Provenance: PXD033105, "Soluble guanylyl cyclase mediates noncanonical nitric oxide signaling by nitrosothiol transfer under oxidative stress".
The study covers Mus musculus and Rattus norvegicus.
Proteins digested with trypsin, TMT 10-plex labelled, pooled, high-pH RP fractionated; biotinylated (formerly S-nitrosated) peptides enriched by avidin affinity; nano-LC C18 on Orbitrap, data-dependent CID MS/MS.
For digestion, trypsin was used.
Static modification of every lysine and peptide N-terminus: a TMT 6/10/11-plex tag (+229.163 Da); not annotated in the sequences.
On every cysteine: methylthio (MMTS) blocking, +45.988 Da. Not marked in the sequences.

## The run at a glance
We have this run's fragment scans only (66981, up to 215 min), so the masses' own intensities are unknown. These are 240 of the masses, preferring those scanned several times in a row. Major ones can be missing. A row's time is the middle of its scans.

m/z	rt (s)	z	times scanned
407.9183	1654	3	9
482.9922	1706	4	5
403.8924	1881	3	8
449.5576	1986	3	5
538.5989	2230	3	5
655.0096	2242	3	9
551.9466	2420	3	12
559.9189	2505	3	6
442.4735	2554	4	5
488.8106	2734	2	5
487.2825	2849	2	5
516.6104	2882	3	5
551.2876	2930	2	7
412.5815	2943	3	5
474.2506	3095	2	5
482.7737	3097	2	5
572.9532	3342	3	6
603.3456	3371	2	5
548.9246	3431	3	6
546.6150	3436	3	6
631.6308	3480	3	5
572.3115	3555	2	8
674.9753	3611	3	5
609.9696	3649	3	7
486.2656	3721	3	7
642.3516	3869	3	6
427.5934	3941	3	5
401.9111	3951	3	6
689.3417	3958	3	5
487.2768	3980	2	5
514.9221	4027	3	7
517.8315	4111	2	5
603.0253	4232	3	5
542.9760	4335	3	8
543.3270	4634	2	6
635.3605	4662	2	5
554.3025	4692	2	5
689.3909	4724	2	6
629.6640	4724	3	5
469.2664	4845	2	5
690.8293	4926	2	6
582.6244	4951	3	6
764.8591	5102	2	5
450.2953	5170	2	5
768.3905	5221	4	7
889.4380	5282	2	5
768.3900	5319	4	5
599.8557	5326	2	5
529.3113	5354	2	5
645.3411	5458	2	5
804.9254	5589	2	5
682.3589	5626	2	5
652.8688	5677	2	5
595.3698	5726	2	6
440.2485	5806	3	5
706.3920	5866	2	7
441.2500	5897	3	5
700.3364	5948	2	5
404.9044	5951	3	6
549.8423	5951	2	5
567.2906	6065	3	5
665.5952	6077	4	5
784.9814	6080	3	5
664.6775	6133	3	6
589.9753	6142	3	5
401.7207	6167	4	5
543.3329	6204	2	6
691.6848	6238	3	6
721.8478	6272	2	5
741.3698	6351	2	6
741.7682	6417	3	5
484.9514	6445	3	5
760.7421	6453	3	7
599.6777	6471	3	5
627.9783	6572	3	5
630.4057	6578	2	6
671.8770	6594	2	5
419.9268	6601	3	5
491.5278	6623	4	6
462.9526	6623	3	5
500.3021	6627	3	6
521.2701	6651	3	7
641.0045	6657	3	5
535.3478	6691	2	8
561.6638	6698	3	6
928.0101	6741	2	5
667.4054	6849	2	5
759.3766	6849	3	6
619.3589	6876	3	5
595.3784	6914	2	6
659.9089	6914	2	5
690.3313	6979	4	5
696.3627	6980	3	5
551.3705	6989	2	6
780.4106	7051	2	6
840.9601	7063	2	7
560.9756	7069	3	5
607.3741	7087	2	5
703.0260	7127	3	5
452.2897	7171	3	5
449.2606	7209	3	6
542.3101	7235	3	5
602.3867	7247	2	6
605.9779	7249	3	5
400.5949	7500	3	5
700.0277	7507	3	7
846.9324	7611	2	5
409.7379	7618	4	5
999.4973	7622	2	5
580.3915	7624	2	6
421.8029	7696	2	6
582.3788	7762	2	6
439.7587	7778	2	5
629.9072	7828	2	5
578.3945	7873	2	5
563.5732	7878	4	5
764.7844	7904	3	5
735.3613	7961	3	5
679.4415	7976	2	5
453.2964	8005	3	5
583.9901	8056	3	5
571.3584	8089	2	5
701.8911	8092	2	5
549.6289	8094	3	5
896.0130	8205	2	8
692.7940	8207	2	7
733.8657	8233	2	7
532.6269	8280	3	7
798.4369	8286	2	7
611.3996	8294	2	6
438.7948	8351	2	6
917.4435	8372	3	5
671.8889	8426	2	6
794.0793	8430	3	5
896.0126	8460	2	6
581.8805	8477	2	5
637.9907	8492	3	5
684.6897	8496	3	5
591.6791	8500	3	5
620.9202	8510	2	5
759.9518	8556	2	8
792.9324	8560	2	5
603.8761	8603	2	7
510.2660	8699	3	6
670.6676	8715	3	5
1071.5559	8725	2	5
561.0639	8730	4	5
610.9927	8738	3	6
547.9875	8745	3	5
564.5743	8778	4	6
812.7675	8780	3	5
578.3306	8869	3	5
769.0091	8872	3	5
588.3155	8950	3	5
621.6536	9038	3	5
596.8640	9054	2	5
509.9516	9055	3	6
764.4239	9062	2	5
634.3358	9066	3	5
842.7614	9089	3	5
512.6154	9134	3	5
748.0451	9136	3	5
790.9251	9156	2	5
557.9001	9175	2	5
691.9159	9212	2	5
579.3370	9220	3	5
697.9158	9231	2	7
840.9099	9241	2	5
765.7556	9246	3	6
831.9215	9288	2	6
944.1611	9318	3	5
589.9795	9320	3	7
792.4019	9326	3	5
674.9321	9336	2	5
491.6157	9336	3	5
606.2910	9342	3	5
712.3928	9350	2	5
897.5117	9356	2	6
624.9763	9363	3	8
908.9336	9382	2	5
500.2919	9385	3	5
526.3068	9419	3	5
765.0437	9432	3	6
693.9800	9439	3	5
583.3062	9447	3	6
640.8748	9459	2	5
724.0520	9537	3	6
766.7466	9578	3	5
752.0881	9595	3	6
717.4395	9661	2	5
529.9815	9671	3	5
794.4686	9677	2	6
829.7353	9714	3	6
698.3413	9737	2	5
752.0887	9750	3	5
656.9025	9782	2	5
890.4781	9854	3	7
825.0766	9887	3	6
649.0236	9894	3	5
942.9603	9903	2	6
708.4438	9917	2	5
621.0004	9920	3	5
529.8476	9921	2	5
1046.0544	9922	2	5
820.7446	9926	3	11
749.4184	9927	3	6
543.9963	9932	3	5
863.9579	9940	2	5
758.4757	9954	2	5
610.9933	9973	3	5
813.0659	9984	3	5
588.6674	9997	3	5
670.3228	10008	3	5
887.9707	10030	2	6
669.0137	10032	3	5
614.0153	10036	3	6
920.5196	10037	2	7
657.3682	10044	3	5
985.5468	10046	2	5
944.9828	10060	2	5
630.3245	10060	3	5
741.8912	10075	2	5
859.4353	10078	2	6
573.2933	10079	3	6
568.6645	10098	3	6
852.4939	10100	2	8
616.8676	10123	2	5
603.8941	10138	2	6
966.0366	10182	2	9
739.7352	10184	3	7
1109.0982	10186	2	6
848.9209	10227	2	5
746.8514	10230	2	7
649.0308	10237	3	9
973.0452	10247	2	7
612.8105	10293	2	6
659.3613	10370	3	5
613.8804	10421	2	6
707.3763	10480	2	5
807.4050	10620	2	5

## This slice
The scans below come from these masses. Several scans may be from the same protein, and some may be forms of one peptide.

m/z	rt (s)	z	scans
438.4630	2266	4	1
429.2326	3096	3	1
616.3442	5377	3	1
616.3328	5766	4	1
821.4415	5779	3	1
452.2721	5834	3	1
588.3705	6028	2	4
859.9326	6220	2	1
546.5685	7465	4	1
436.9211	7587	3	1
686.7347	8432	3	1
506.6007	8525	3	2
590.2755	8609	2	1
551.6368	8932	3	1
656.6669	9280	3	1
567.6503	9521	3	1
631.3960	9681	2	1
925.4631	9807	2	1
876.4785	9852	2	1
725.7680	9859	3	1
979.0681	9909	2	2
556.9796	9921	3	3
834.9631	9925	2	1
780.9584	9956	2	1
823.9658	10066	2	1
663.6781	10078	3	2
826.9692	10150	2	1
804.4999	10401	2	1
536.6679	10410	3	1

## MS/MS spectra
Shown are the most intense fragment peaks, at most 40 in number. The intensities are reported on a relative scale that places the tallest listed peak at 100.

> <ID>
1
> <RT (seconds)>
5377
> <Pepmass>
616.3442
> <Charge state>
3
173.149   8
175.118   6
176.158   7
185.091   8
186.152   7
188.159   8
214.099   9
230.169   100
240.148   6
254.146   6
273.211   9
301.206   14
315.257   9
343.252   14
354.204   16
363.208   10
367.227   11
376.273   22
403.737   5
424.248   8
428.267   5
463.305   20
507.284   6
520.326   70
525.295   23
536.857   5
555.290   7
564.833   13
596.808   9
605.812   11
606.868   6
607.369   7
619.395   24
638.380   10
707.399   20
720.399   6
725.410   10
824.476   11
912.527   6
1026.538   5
What it could be:
- HGTLSVSDTTVGSK: very strong
Fragment assignments:
* 376.273 = y1
* 463.305 = y2
* 520.326 = y3
* 619.395 = y4
* 367.227 = b1
* 424.248 = b2
* 525.295 = b3
* 638.380 = b4
* 725.410 = b5
* 363.208 = b5^2
* 824.476 = b6
* 1026.538 = b8
* 596.808 = y10-NH3^2
* 507.284 = b3-H2O
* 254.146 = b3-H2O^2
* 707.399 = b5-H2O
* 354.204 = b5-H2O^2
* 403.737 = b6-H2O^2
* 555.290 = b9-H2O^2
* 605.812 = b10-H2O^2
* 230.169 = tag ion

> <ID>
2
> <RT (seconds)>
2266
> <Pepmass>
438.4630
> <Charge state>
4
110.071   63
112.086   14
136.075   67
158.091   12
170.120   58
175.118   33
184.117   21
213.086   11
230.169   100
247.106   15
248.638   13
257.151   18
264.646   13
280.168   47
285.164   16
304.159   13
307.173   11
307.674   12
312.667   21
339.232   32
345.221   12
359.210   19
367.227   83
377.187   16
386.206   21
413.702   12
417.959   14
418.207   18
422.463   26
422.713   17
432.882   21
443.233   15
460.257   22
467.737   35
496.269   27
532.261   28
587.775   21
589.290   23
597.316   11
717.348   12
What it could be:
- HEQEYM[+15.9949]EVRER: very strong
Fragment assignments:
* 175.118 = y1
* 304.159 = y2
* 460.257 = y3
* 280.168 = y4^2
* 418.207 = y6^2
* 367.227 = b1
* 184.117 = b1^2
* 496.269 = b2
* 248.638 = b2^2
* 312.667 = b3^2
* 377.187 = b4^2
* 158.091 = y1-NH3
* 443.233 = y3-NH3
* 386.206 = y6-CH4SO^2
* 339.232 = a1
* 422.463 = precursor-CH4SO^4
* 110.071 = imm(H)
* 112.086 = imm(R-NH3)
* 136.075 = imm(Y)
* 230.169 = tag ion
* 422.713 = precursor-CH4SO^4 M+1

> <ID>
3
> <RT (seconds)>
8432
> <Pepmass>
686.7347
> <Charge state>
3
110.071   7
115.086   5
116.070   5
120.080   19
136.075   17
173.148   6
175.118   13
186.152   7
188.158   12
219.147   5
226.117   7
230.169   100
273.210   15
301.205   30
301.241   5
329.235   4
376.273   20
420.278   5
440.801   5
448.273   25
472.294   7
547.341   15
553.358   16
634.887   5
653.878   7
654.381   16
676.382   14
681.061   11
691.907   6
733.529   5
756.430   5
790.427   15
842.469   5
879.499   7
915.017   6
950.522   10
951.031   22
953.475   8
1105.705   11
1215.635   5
What it could be:
- AFVENYPQFKK: very strong
Fragment assignments:
* 376.273 = y1
* 733.529 = y2
* 440.801 = y3^2
* 1105.705 = y5
* 553.358 = y5^2
* 634.887 = y6^2
* 691.907 = y7^2
* 756.430 = y8^2
* 879.499 = y10^2
* 301.205 = b1
* 448.273 = b2
* 547.341 = b3
* 676.382 = b4
* 790.427 = b5
* 273.210 = a1
* 420.278 = a2
* 681.061 = precursor-NH3^3
* 226.117 = int. PQ
* 120.080 = imm(F)
* 136.075 = imm(Y)
* 230.169 = tag ion

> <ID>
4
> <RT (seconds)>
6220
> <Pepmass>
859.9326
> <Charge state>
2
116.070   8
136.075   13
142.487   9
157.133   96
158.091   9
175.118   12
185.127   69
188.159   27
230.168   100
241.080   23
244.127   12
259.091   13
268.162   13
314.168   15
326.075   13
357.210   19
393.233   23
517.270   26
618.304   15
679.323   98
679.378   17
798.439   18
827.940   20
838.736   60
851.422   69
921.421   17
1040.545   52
What it could be:
- YGNDQNPLAPSTGR: strong
Fragment assignments:
* 175.118 = y1
* 517.270 = y5
* 798.439 = y8
* 1040.545 = y10
* 393.233 = b1
* 679.323 = b4
* 921.421 = b6
* 158.091 = y1-NH3
* 851.422 = precursor-NH3^2
* 136.075 = imm(Y)
* 230.168 = tag ion

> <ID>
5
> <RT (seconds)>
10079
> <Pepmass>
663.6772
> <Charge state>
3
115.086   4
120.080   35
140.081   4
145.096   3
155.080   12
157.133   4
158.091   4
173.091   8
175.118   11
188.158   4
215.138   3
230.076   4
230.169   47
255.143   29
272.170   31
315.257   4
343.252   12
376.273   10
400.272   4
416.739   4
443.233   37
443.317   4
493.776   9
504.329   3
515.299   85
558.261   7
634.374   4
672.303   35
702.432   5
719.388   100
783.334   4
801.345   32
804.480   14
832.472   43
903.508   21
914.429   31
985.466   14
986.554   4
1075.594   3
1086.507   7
What it could be:
- IGDFGLATALENDGNPR: very strong
Fragment assignments:
* 175.118 = y1
* 272.170 = y2
* 443.233 = y4
* 558.261 = y5
* 672.303 = y6
* 801.345 = y7
* 914.429 = y8
* 985.466 = y9
* 1086.507 = y10
* 343.252 = b1
* 400.272 = b2
* 515.299 = b3
* 719.388 = b5
* 832.472 = b6
* 903.508 = b7
* 1075.594 = b9
* 158.091 = y1-NH3
* 255.143 = y2-NH3
* 783.334 = y7-H2O
* 986.554 = b8-H2O
* 315.257 = a1
* 804.480 = a6
* 145.096 = int. AT-CO
* 155.080 = int. AT-H2O
* 173.091 = int. AT
* 230.076 = int. ND
* 120.080 = imm(F)
* 230.169 = tag ion

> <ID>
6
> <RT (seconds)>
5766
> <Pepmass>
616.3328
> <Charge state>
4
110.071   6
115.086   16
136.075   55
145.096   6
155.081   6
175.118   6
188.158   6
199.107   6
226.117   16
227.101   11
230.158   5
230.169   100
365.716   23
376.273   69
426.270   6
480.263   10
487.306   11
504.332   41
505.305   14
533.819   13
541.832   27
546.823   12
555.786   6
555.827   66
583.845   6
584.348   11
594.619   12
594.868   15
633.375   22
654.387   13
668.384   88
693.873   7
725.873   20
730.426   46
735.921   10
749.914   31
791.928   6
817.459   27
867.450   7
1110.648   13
What it could be:
- TKYTGTPQYM[+15.9949]SPEQK: very strong
Fragment assignments:
* 376.273 = y1
* 504.332 = y2
* 633.375 = y3
* 730.426 = y4
* 365.716 = y4^2
* 817.459 = y5
* 426.270 = b3^2
* 505.305 = b5^2
* 1110.648 = b6
* 555.827 = b6^2
* 668.384 = b8^2
* 749.914 = b9^2
* 487.306 = y2-NH3
* 546.823 = b6-H2O^2
* 199.107 = int. TP
* 226.117 = int. PQ
* 227.101 = int. PE
* 136.075 = imm(Y)
* 230.169 = tag ion

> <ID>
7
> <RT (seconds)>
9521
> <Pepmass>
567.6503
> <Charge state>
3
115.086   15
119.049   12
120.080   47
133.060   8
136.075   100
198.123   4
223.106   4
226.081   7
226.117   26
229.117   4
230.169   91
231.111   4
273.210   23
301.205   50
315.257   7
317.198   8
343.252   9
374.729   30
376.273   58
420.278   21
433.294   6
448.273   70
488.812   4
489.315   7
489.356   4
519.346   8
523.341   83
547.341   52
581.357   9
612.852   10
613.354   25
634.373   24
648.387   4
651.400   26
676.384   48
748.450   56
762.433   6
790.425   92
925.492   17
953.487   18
Relative to scan 3, this peptide measures about 357.25 Da lighter. The peaks in common include that scan's b1, b2, b3, b4, b5 and y1. Moved by the same mass, divided by the ion's charge: scan 3's y5 to 748.450 (y4 here), y5^2 to 374.729 (y4^2 here).
What it could be:
- AFVENYPQFK: very strong
Fragment assignments:
* 376.273 = y1
* 523.341 = y2
* 651.400 = y3
* 748.450 = y4
* 374.729 = y4^2
* 301.205 = b1
* 448.273 = b2
* 547.341 = b3
* 676.384 = b4
* 790.425 = b5
* 953.487 = b6
* 634.373 = y3-NH3
* 273.210 = a1
* 420.278 = a2
* 519.346 = a3
* 648.387 = a4
* 762.433 = a5
* 925.492 = a6
* 198.123 = int. PQ-CO
* 226.117 = int. PQ
* 229.117 = int. VE
* 120.080 = imm(F)
* 136.075 = imm(Y)
* 230.169 = tag ion

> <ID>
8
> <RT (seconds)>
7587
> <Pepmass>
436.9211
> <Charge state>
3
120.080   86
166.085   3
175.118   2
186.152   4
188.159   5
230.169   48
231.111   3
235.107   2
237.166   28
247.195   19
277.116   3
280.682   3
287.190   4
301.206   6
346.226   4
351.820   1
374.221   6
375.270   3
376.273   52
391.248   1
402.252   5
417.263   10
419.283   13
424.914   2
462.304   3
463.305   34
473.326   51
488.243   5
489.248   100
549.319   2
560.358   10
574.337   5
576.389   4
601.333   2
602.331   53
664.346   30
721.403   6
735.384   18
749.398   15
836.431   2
What it could be:
- GSDLFSPK: very strong
Fragment assignments:
* 376.273 = y1
* 473.326 = y2
* 237.166 = y2^2
* 560.358 = y3
* 280.682 = y3^2
* 287.190 = b1
* 374.221 = b2
* 489.248 = b3
* 602.331 = b4
* 749.398 = b5
* 836.431 = b6
* 346.226 = a2
* 574.337 = a4
* 721.403 = a5
* 235.107 = int. FS
* 120.080 = imm(F)
* 230.169 = tag ion
Likely co-fragmented peptide: ATFDAISK, charge 3, m/z 437.59; its peaks: b2 402.252, y2 463.305, b3 549.319, y3 576.389, b4 664.346, b5 735.384

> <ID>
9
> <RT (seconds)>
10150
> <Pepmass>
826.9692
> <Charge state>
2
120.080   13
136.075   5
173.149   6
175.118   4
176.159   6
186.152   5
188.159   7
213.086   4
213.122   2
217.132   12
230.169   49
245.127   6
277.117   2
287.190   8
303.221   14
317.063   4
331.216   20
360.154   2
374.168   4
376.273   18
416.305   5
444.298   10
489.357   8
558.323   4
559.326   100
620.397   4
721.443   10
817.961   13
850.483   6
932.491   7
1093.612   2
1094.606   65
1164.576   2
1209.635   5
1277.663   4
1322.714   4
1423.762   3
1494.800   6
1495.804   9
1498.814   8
What it could be:
- TLDPFETMLK: very strong
Fragment assignments:
* 376.273 = y1
* 489.357 = y2
* 620.397 = y3
* 721.443 = y4
* 850.483 = y5
* 1094.606 = y7
* 1209.635 = y8
* 1322.714 = y9
* 331.216 = b1
* 444.298 = b2
* 559.326 = b3
* 932.491 = b6
* 1164.576 = b8
* 1277.663 = b9
* 303.221 = a1
* 416.305 = a2
* 817.961 = precursor-H2O^2
* 213.086 = int. DP
* 217.132 = int. PF-CO
* 245.127 = int. PF
* 277.117 = int. FE
* 360.154 = int. DPF
* 374.168 = int. PFE
* 120.080 = imm(F)
* 230.169 = tag ion

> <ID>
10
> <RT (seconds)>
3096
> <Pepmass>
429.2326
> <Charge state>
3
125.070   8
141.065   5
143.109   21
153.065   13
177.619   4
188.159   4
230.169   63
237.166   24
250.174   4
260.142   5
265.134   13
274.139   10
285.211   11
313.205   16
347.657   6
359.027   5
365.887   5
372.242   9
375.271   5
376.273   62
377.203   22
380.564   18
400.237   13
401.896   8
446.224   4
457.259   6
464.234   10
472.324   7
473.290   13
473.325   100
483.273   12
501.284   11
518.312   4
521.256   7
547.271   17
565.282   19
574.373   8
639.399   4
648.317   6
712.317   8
What it could be:
- M[+15.9949]STM[+15.9949]TPK: very strong
Fragment assignments:
* 376.273 = y1
* 473.325 = y2
* 237.166 = y2^2
* 574.373 = y3
* 377.203 = b1
* 464.234 = b2
* 565.282 = b3
* 712.317 = b4
* 400.237 = b2-CH4SO
* 446.224 = b2-H2O
* 501.284 = b3-CH4SO
* 547.271 = b3-H2O
* 648.317 = b4-CH4SO
* 230.169 = tag ion

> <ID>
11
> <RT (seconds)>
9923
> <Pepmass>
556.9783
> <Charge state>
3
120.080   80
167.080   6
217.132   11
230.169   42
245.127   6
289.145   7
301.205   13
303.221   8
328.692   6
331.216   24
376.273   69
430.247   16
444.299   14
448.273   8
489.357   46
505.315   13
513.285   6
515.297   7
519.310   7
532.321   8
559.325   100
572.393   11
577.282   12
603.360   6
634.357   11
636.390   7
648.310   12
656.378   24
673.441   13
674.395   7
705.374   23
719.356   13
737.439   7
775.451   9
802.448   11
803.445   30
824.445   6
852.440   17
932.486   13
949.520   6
Compared with scan 9, the neutral mass is about 15.99 Da heavier. Shared peaks include that scan's b1, b2, b3, b6, y1 and y2. Shifted by that mass: scan 9's y3 to 636.390, y4 to 737.439.
What it could be:
- TLDPFETM[+15.9949]LK: very strong
Fragment assignments:
* 376.273 = y1
* 489.357 = y2
* 636.390 = y3
* 737.439 = y4
* 331.216 = b1
* 444.299 = b2
* 559.325 = b3
* 656.378 = b4
* 803.445 = b5
* 932.486 = b6
* 572.393 = y3-CH4SO
* 673.441 = y4-CH4SO
* 303.221 = a1
* 775.451 = a5
* 217.132 = int. PF-CO
* 245.127 = int. PF
* 120.080 = imm(F)
* 230.169 = tag ion

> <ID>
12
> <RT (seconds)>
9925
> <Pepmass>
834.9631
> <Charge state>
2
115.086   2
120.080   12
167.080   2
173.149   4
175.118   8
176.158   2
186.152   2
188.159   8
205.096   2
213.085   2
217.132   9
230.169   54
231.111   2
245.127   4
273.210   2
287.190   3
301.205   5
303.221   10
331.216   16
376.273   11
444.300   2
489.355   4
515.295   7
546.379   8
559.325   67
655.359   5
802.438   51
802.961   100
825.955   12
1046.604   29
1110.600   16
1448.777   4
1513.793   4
Same neutral mass as scan 11, at another charge and at about the same time. Recurring here: scan 11's b1, b2, b3, y1 and y2.
What it could be:
- TLDPFETM[+15.9949]LK: very strong
Fragment assignments:
* 376.273 = y1
* 489.355 = y2
* 1110.600 = y7
* 331.216 = b1
* 444.300 = b2
* 559.325 = b3
* 1046.604 = y7-CH4SO
* 303.221 = a1
* 802.961 = precursor-CH4SO^2
* 825.955 = precursor-H2O^2
* 120.080 = imm(F)
* 230.169 = tag ion

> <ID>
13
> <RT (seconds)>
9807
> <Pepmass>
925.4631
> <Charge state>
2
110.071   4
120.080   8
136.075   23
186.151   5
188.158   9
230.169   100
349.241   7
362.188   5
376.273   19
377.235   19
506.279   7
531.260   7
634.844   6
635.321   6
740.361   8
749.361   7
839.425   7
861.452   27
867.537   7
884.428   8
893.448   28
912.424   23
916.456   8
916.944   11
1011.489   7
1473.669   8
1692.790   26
What it could be:
- FEEGGYVVCNTK: very strong
Fragment assignments:
* 376.273 = y1
* 740.361 = y4
* 839.425 = y5
* 1473.669 = y11
* 377.235 = b1
* 506.279 = b2
* 635.321 = b3
* 749.361 = b5
* 912.424 = b6
* 1011.489 = b7
* 349.241 = a1
* 884.428 = a6
* 916.456 = precursor-H2O^2
* 916.944 = precursor-NH3^2
* 120.080 = imm(F)
* 136.075 = imm(Y)
* 230.169 = tag ion

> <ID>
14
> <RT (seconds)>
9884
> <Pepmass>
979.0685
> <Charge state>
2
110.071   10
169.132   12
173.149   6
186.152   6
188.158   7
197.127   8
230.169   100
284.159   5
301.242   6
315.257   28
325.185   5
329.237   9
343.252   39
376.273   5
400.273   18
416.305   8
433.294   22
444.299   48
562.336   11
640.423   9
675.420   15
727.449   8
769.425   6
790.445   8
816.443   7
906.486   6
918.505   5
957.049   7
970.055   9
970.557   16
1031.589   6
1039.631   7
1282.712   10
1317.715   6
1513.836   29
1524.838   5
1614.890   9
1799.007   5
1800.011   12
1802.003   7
What it could be:
- LTPVSAQLQDIEGK: very strong
Fragment assignments:
* 376.273 = y1
* 433.294 = y2
* 562.336 = y3
* 675.420 = y4
* 790.445 = y5
* 918.505 = y6
* 1031.589 = y7
* 1317.715 = y10
* 1513.836 = y12
* 1614.890 = y13
* 343.252 = b1
* 444.299 = b2
* 640.423 = b4
* 727.449 = b5
* 1039.631 = b8
* 1282.712 = b10
* 1524.838 = b12
* 315.257 = a1
* 416.305 = a2
* 970.055 = precursor-H2O^2
* 970.557 = precursor-NH3^2
* 169.132 = int. PV-CO
* 197.127 = int. PV
* 284.159 = int. PVS
* 230.169 = tag ion

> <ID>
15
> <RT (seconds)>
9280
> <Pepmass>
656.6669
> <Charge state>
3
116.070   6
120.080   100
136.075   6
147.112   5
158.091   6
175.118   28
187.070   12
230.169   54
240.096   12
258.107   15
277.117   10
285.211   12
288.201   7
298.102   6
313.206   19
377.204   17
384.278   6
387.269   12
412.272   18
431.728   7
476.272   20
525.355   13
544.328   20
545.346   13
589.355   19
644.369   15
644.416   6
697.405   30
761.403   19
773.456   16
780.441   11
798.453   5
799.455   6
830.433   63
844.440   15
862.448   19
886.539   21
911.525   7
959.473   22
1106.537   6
What it could be:
- M[+15.9949]VLGDTFEGEQEVIR: very strong
Fragment assignments:
* 175.118 = y1
* 288.201 = y2
* 387.269 = y3
* 644.369 = y5
* 830.433 = y7
* 959.473 = y8
* 1106.537 = y9
* 377.204 = b1
* 476.272 = b2
* 589.355 = b3
* 761.403 = b5
* 862.448 = b6
* 158.091 = y1-NH3
* 412.272 = b2-CH4SO
* 525.355 = b3-CH4SO
* 697.405 = b5-CH4SO
* 798.453 = b6-CH4SO
* 844.440 = b6-H2O
* 187.070 = int. EG
* 240.096 = int. EQ-H2O
* 258.107 = int. EQ
* 277.117 = int. FE
* 120.080 = imm(F)
* 230.169 = tag ion
* 799.455 = b6-CH4SO M+1

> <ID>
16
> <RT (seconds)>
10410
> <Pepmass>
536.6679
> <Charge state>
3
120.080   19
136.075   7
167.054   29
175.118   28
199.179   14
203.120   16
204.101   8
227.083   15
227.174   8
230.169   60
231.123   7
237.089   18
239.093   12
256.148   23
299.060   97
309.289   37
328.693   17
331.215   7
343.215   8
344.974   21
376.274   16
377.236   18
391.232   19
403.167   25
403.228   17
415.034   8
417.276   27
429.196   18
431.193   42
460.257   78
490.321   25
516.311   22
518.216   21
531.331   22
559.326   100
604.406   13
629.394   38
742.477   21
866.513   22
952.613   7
What it could be:
- TEVPPLLLILDR: very strong
Fragment assignments:
* 175.118 = y1
* 403.228 = y3
* 516.311 = y4
* 629.394 = y5
* 742.477 = y6
* 952.613 = y8
* 331.215 = b1
* 460.257 = b2
* 559.326 = b3
* 866.513 = b6
* 531.331 = a3
* 230.169 = tag ion

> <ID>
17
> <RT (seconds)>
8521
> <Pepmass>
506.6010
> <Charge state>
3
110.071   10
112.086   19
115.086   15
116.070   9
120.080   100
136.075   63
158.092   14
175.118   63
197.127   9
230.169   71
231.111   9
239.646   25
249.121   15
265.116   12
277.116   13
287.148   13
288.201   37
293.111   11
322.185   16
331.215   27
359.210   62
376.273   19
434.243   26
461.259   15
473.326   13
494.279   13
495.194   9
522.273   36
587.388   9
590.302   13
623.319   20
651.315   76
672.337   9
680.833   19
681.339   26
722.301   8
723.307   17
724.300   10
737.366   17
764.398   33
What it could be:
- EYELFEFRR: very strong
Fragment assignments:
* 175.118 = y1
* 331.215 = y2
* 239.646 = y3^2
* 434.243 = y6^2
* 359.210 = b1
* 522.273 = b2
* 651.315 = b3
* 764.398 = b4
* 672.337 = b8^2
* 158.092 = y1-NH3
* 461.259 = y3-NH3
* 590.302 = y4-NH3
* 737.366 = y5-NH3
* 494.279 = a2
* 623.319 = a3
* 249.121 = int. FE-CO
* 265.116 = int. YE-CO
* 277.116 = int. FE
* 293.111 = int. YE
* 112.086 = imm(R-NH3)
* 120.080 = imm(F)
* 136.075 = imm(Y)
* 230.169 = tag ion

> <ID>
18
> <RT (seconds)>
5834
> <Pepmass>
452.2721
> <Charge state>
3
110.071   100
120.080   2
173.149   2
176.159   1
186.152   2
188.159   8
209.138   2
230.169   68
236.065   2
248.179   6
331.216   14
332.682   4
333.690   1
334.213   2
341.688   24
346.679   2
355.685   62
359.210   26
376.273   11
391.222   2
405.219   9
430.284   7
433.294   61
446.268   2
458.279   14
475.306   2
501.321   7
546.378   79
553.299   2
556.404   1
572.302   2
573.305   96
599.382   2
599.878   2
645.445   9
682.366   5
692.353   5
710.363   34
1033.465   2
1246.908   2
What it could be:
- EVDHVLGK: very strong
Fragment assignments:
* 376.273 = y1
* 433.294 = y2
* 546.378 = y3
* 645.445 = y4
* 359.210 = b1
* 458.279 = b2
* 573.305 = b3
* 710.363 = b4
* 355.685 = b4^2
* 405.219 = b5^2
* 692.353 = b4-H2O
* 346.679 = b4-H2O^2
* 331.216 = a1
* 430.284 = a2
* 682.366 = a4
* 446.268 = precursor-H2O^3
* 110.071 = imm(H)
* 230.169 = tag ion

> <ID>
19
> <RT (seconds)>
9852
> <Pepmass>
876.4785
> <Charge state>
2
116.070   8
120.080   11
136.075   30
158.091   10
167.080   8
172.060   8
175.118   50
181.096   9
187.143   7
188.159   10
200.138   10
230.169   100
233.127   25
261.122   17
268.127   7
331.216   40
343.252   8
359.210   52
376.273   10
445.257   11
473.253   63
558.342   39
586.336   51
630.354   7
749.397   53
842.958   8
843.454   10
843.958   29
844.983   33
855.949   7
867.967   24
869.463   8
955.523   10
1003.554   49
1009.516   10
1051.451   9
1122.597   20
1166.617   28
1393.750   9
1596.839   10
What it could be:
- ENLYPYLGPSTLR: very strong
Fragment assignments:
* 175.118 = y1
* 630.354 = y6
* 1003.554 = y9
* 1166.617 = y10
* 1393.750 = y12
* 359.210 = b1
* 473.253 = b2
* 586.336 = b3
* 749.397 = b4
* 1009.516 = b6
* 1122.597 = b7
* 158.091 = y1-NH3
* 331.216 = a1
* 445.257 = a2
* 558.342 = a3
* 867.967 = precursor-NH3^2
* 233.127 = int. YP-CO
* 261.122 = int. YP
* 136.075 = imm(Y)
* 230.169 = tag ion

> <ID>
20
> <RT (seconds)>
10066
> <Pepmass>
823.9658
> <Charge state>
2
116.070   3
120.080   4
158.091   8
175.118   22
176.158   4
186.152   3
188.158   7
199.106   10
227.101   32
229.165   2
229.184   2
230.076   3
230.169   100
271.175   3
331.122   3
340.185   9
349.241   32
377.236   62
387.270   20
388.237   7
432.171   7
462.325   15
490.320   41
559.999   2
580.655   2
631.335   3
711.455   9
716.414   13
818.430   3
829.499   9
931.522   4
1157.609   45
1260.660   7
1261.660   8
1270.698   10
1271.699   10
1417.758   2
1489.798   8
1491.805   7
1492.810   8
What it could be:
- FIPEITTNDVLR: very strong
Fragment assignments:
* 175.118 = y1
* 387.270 = y3
* 818.430 = y7
* 931.522 = y8
* 1157.609 = y10
* 1270.698 = y11
* 377.236 = b1
* 490.320 = b2
* 716.414 = b4
* 829.499 = b5
* 1260.660 = b9
* 158.091 = y1-NH3
* 271.175 = y2-NH3
* 349.241 = a1
* 462.325 = a2
* 199.106 = int. PE-CO
* 227.101 = int. PE
* 230.076 = int. ND
* 331.122 = int. TND
* 340.185 = int. IPE
* 432.171 = int. TTND
* 120.080 = imm(F)
* 230.169 = tag ion
* 1261.660 = b9 M+1
* 1271.699 = y11 M+1

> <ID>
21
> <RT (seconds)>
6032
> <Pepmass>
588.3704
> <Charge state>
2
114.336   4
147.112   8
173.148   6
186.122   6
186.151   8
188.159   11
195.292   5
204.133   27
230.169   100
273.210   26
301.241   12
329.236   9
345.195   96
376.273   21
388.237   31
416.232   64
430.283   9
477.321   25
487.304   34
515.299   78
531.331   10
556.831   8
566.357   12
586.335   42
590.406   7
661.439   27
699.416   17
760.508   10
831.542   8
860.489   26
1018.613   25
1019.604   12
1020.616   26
What it could be:
- DAVAITK: very strong
Fragment assignments:
* 376.273 = y1
* 477.321 = y2
* 590.406 = y3
* 661.439 = y4
* 760.508 = y5
* 831.542 = y6
* 345.195 = b1
* 416.232 = b2
* 515.299 = b3
* 586.335 = b4
* 699.416 = b5
* 388.237 = a2
* 487.304 = a3
* 230.169 = tag ion

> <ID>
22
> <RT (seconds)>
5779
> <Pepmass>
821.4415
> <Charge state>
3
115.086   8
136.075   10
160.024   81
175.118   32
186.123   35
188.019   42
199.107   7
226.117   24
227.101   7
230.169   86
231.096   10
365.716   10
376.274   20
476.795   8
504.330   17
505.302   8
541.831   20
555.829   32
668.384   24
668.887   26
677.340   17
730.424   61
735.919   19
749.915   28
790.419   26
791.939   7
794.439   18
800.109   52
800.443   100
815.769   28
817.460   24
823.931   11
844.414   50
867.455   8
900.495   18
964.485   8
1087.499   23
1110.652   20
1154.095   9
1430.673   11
Same neutral mass as scan 6, at another charge and at about the same time. Shared peaks include that scan's b6^2, b8^2, b9^2, y1, y2, y4, y4^2 and y5.
What it could be:
- TKYTGTPQYM[+15.9949]SPEQK: very strong
Fragment assignments:
* 376.274 = y1
* 504.330 = y2
* 730.424 = y4
* 365.716 = y4^2
* 817.460 = y5
* 964.485 = y6
* 476.795 = b4^2
* 505.302 = b5^2
* 1110.652 = b6
* 555.829 = b6^2
* 668.384 = b8^2
* 749.915 = b9^2
* 900.495 = y6-CH4SO
* 800.109 = precursor-CH4SO^3
* 815.769 = precursor-NH3^3
* 136.075 = imm(Y)
* 230.169 = tag ion
* 668.887 = b8^2 M+1
* 800.443 = precursor-CH4SO^3 M+1

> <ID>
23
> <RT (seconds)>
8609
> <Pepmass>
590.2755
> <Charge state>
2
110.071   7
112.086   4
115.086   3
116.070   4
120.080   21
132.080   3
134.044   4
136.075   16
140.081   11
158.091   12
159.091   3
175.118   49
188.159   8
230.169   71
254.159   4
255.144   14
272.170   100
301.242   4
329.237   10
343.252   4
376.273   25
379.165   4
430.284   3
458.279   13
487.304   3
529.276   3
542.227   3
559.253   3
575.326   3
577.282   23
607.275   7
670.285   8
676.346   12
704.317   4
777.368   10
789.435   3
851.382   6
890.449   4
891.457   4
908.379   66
What it could be:
- VECWDPR: strong
Fragment assignments:
* 175.118 = y1
* 272.170 = y2
* 329.237 = b1
* 458.279 = b2
* 607.275 = b3
* 908.379 = b5
* 158.091 = y1-NH3
* 254.159 = y2-H2O
* 255.144 = y2-NH3
* 301.242 = a1
* 430.284 = a2
* 112.086 = imm(R-NH3)
* 159.091 = imm(W)
* 230.169 = tag ion

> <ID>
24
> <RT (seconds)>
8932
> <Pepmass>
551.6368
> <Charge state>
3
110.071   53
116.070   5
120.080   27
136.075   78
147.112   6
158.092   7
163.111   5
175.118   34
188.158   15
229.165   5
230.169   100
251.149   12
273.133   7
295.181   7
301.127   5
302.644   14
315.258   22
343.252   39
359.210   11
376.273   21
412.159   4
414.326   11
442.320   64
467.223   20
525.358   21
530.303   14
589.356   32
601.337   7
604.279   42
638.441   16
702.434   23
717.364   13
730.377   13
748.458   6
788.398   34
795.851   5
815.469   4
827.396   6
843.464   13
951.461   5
What it could be:
- LVM[+15.9949]LYALHYER: very strong
Fragment assignments:
* 175.118 = y1
* 467.223 = y3
* 604.279 = y4
* 302.644 = y4^2
* 717.364 = y5
* 788.398 = y6
* 951.461 = y7
* 343.252 = b1
* 442.320 = b2
* 589.356 = b3
* 702.434 = b4
* 158.092 = y1-NH3
* 525.358 = b3-CH4SO
* 638.441 = b4-CH4SO
* 315.258 = a1
* 414.326 = a2
* 530.303 = precursor-CH4SO^3
* 251.149 = int. LH
* 273.133 = int. HY-CO
* 301.127 = int. HY
* 110.071 = imm(H)
* 136.075 = imm(Y)
* 230.169 = tag ion

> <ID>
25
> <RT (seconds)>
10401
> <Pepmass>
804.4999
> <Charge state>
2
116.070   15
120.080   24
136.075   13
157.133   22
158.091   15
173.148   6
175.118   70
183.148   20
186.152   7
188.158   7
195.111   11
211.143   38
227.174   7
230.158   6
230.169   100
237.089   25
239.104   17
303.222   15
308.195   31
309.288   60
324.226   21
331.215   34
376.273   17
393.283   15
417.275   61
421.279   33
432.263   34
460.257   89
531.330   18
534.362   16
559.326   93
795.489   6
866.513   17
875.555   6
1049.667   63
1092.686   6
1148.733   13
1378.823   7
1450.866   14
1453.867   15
Same neutral mass as scan 16, at another charge and at about the same time. Shared peaks include that scan's b1, b2, b3, b6 and y1.
What it could be:
- TEVPPLLLILDR: very strong
Fragment assignments:
* 175.118 = y1
* 1049.667 = y9
* 1148.733 = y10
* 331.215 = b1
* 460.257 = b2
* 559.326 = b3
* 866.513 = b6
* 1092.686 = b8
* 158.091 = y1-NH3
* 303.222 = a1
* 432.263 = a2
* 531.330 = a3
* 795.489 = precursor-H2O^2
* 183.148 = int. PL-CO
* 195.111 = int. PP
* 211.143 = int. PL
* 227.174 = int. LL
* 308.195 = int. PPL
* 324.226 = int. PLL
* 421.279 = int. PPLL
* 534.362 = int. PPLLL
* 230.169 = tag ion

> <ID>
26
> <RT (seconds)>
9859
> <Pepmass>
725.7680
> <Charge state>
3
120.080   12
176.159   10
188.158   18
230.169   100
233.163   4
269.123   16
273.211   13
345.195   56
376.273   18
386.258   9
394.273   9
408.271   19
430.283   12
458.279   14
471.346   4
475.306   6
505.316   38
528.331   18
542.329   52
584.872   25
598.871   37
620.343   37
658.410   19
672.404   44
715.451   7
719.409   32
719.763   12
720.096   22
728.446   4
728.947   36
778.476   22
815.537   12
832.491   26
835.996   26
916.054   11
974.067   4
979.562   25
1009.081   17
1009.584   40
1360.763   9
What it could be:
- DLKPGNIFLVDEK: very strong
Fragment assignments:
* 376.273 = y1
* 505.316 = y2
* 620.343 = y3
* 719.409 = y4
* 832.491 = y5
* 979.562 = y6
* 1360.763 = y10
* 916.054 = y12^2
* 345.195 = b1
* 458.279 = b2
* 815.537 = b3
* 408.271 = b3^2
* 542.329 = b6^2
* 598.871 = b7^2
* 672.404 = b8^2
* 728.947 = b9^2
* 778.476 = b10^2
* 835.996 = b11^2
* 430.283 = a2
* 719.763 = precursor-H2O^3
* 720.096 = precursor-NH3^3
* 269.123 = int. PGN
* 471.346 = int. LK
* 120.080 = imm(F)
* 230.169 = tag ion

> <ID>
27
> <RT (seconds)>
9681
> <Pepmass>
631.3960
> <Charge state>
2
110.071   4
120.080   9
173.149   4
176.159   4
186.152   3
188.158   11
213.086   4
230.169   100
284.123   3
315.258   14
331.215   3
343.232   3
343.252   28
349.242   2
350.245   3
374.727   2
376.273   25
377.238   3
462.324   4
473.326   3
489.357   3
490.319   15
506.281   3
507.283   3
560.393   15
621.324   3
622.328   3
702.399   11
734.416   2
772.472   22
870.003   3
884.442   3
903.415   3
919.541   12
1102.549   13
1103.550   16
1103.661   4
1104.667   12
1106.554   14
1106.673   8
What it could be:
- LFPDAIK: very strong
Fragment assignments:
* 376.273 = y1
* 489.357 = y2
* 560.393 = y3
* 772.472 = y5
* 919.541 = y6
* 343.252 = b1
* 490.319 = b2
* 702.399 = b4
* 315.258 = a1
* 462.324 = a2
* 284.123 = int. PDA
* 120.080 = imm(F)
* 230.169 = tag ion

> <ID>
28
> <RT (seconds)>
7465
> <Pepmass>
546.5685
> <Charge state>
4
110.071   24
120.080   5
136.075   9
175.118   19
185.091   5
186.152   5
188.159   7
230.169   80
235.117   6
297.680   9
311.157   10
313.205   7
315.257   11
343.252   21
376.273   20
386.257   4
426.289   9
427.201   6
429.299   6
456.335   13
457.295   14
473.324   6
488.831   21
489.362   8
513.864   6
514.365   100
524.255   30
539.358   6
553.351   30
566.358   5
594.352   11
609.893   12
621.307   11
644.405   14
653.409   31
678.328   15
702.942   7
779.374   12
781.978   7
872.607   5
What it could be:
- IIYKEISVTGPPHDR: very strong
Fragment assignments:
* 175.118 = y1
* 427.201 = y3
* 524.255 = y4
* 621.307 = y5
* 311.157 = y5^2
* 678.328 = y6
* 779.374 = y7
* 343.252 = b1
* 456.335 = b2
* 488.831 = b4^2
* 553.351 = b5^2
* 609.893 = b6^2
* 653.409 = b7^2
* 702.942 = b8^2
* 781.978 = b10^2
* 644.405 = b7-H2O^2
* 315.257 = a1
* 235.117 = int. PH
* 110.071 = imm(H)
* 136.075 = imm(Y)
* 230.169 = tag ion

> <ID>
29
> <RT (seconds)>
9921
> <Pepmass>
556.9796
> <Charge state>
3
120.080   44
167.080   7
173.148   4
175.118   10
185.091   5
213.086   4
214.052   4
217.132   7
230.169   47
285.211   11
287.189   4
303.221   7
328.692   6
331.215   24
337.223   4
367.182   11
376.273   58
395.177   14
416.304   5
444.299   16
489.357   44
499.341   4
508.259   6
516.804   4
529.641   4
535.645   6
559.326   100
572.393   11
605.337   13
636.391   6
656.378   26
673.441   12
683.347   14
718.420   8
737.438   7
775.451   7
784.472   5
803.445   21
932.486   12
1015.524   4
Same precursor as scan 11 and at about the same time. Shared peaks include that scan's b3, b4, b5, b6, y1, y2, y3 and y4.
What it could be:
- TLDPFETM[+15.9949]LK: very strong
Fragment assignments:
* 376.273 = y1
* 489.357 = y2
* 636.391 = y3
* 737.438 = y4
* 331.215 = b1
* 444.299 = b2
* 559.326 = b3
* 656.378 = b4
* 803.445 = b5
* 932.486 = b6
* 572.393 = y3-CH4SO
* 673.441 = y4-CH4SO
* 1015.524 = b7-H2O
* 303.221 = a1
* 416.304 = a2
* 775.451 = a5
* 535.645 = precursor-CH4SO^3
* 185.091 = int. DP-CO
* 213.086 = int. DP
* 120.080 = imm(F)
* 230.169 = tag ion

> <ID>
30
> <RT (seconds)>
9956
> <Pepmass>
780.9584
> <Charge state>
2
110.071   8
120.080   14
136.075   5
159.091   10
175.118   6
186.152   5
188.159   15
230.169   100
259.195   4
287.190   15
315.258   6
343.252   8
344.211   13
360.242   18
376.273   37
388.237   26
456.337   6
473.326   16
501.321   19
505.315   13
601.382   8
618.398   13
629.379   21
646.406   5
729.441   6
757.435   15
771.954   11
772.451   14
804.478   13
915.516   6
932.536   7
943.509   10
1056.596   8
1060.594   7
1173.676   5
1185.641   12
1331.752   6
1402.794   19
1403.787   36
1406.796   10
What it could be:
- GTLQQWLEK: very strong
Fragment assignments:
* 376.273 = y1
* 505.315 = y2
* 618.398 = y3
* 804.478 = y4
* 932.536 = y5
* 1060.594 = y6
* 1173.676 = y7
* 287.190 = b1
* 388.237 = b2
* 501.321 = b3
* 629.379 = b4
* 757.435 = b5
* 943.509 = b6
* 1056.596 = b7
* 1185.641 = b8
* 915.516 = y5-NH3
* 259.195 = a1
* 360.242 = a2
* 473.326 = a3
* 601.382 = a4
* 729.441 = a5
* 771.954 = precursor-H2O^2
* 772.451 = precursor-NH3^2
* 159.091 = imm(W)
* 230.169 = tag ion

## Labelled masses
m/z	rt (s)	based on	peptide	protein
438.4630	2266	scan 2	HEQEYM[+15.9949]EVRER	Tmed2
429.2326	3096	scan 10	M[+15.9949]STM[+15.9949]TPK	Tmed2
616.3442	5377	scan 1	HGTLSVSDTTVGSK	Nol10
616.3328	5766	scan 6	TKYTGTPQYM[+15.9949]SPEQK	Eif2ak2
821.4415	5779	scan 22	TKYTGTPQYM[+15.9949]SPEQK	Eif2ak2
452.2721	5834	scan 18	EVDHVLGK	Cyp20a1
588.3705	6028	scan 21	DAVAITK	Vps45
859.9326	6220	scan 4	YGNDQNPLAPSTGR	Bfar
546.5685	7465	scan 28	IIYKEISVTGPPHDR	Eif2ak2
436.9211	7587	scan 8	GSDLFSPK	Vps45
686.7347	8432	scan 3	AFVENYPQFKK	Vps45
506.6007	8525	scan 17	EYELFEFRR	Vps45
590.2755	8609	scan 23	VECWDPR	Nol10
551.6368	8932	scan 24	LVM[+15.9949]LYALHYER	Vps45
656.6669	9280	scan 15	M[+15.9949]VLGDTFEGEQEVIR	Cyp20a1
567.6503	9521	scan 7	AFVENYPQFK	Vps45
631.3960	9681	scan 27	LFPDAIK	Bfar
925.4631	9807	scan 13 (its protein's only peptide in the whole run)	FEEGGYVVCNTK	Lgals9 (rests on one peptide)
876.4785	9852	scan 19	ENLYPYLGPSTLR	Vps45
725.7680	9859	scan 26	DLKPGNIFLVDEK	Eif2ak2
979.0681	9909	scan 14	LTPVSAQLQDIEGK	Cyp20a1
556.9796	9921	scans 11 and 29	TLDPFETM[+15.9949]LK	Cyp20a1
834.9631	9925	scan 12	TLDPFETM[+15.9949]LK	Cyp20a1
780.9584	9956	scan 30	GTLQQWLEK	Eif2ak2
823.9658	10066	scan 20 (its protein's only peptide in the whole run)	FIPEITTNDVLR	L2hgdh (rests on one peptide)
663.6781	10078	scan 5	IGDFGLATALENDGNPR	Eif2ak2
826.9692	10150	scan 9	TLDPFETMLK	Cyp20a1
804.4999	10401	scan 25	TEVPPLLLILDR	Vps45
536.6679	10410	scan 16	TEVPPLLLILDR	Vps45

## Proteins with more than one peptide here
- Scans 1 and 23: 2 peptides of Nucleolar protein 10 (Nol10, Q66H99, Rattus norvegicus). These scans cover residues 200-206 and 628-641 of its 688 residues.
- Scans 2 and 10: 2 peptides of Transmembrane emp24 domain-containing protein 2 (Tmed2, Q63524, Rattus norvegicus). These scans cover residues 98-104 and 146-156 of its 201 residues.
- Scans 3, 7, 8, 16, 17, 19, 21, 24 and 25: 8 peptides of Vacuolar protein sorting-associated protein 45 (Vps45, O08700, Rattus norvegicus). These scans cover residues 198-218, 313-323, 387-397, 436-450 and 484-496 of its 570 residues.
- Scans 4 and 27: 2 peptides of Bifunctional apoptosis regulator (Bfar, Q5PQN2, Rattus norvegicus). These scans cover residues 94-100 and 122-135 of its 450 residues.
- Scans 5, 6, 22, 26, 28 and 30: 5 peptides of Interferon-induced, double-stranded RNA-activated protein kinase (Eif2ak2, Q63184, Rattus norvegicus). These scans cover residues 24-38, 331-339, 373-385 and 389-420 of its 513 residues.
- Scans 9, 11, 12, 14, 15, 18 and 29: 4 peptides of Cytochrome P450 20A1 (Cyp20a1, Q6P7D4, Rattus norvegicus). These scans cover residues 96-105, 179-193, 305-312 and 339-352 of its 462 residues.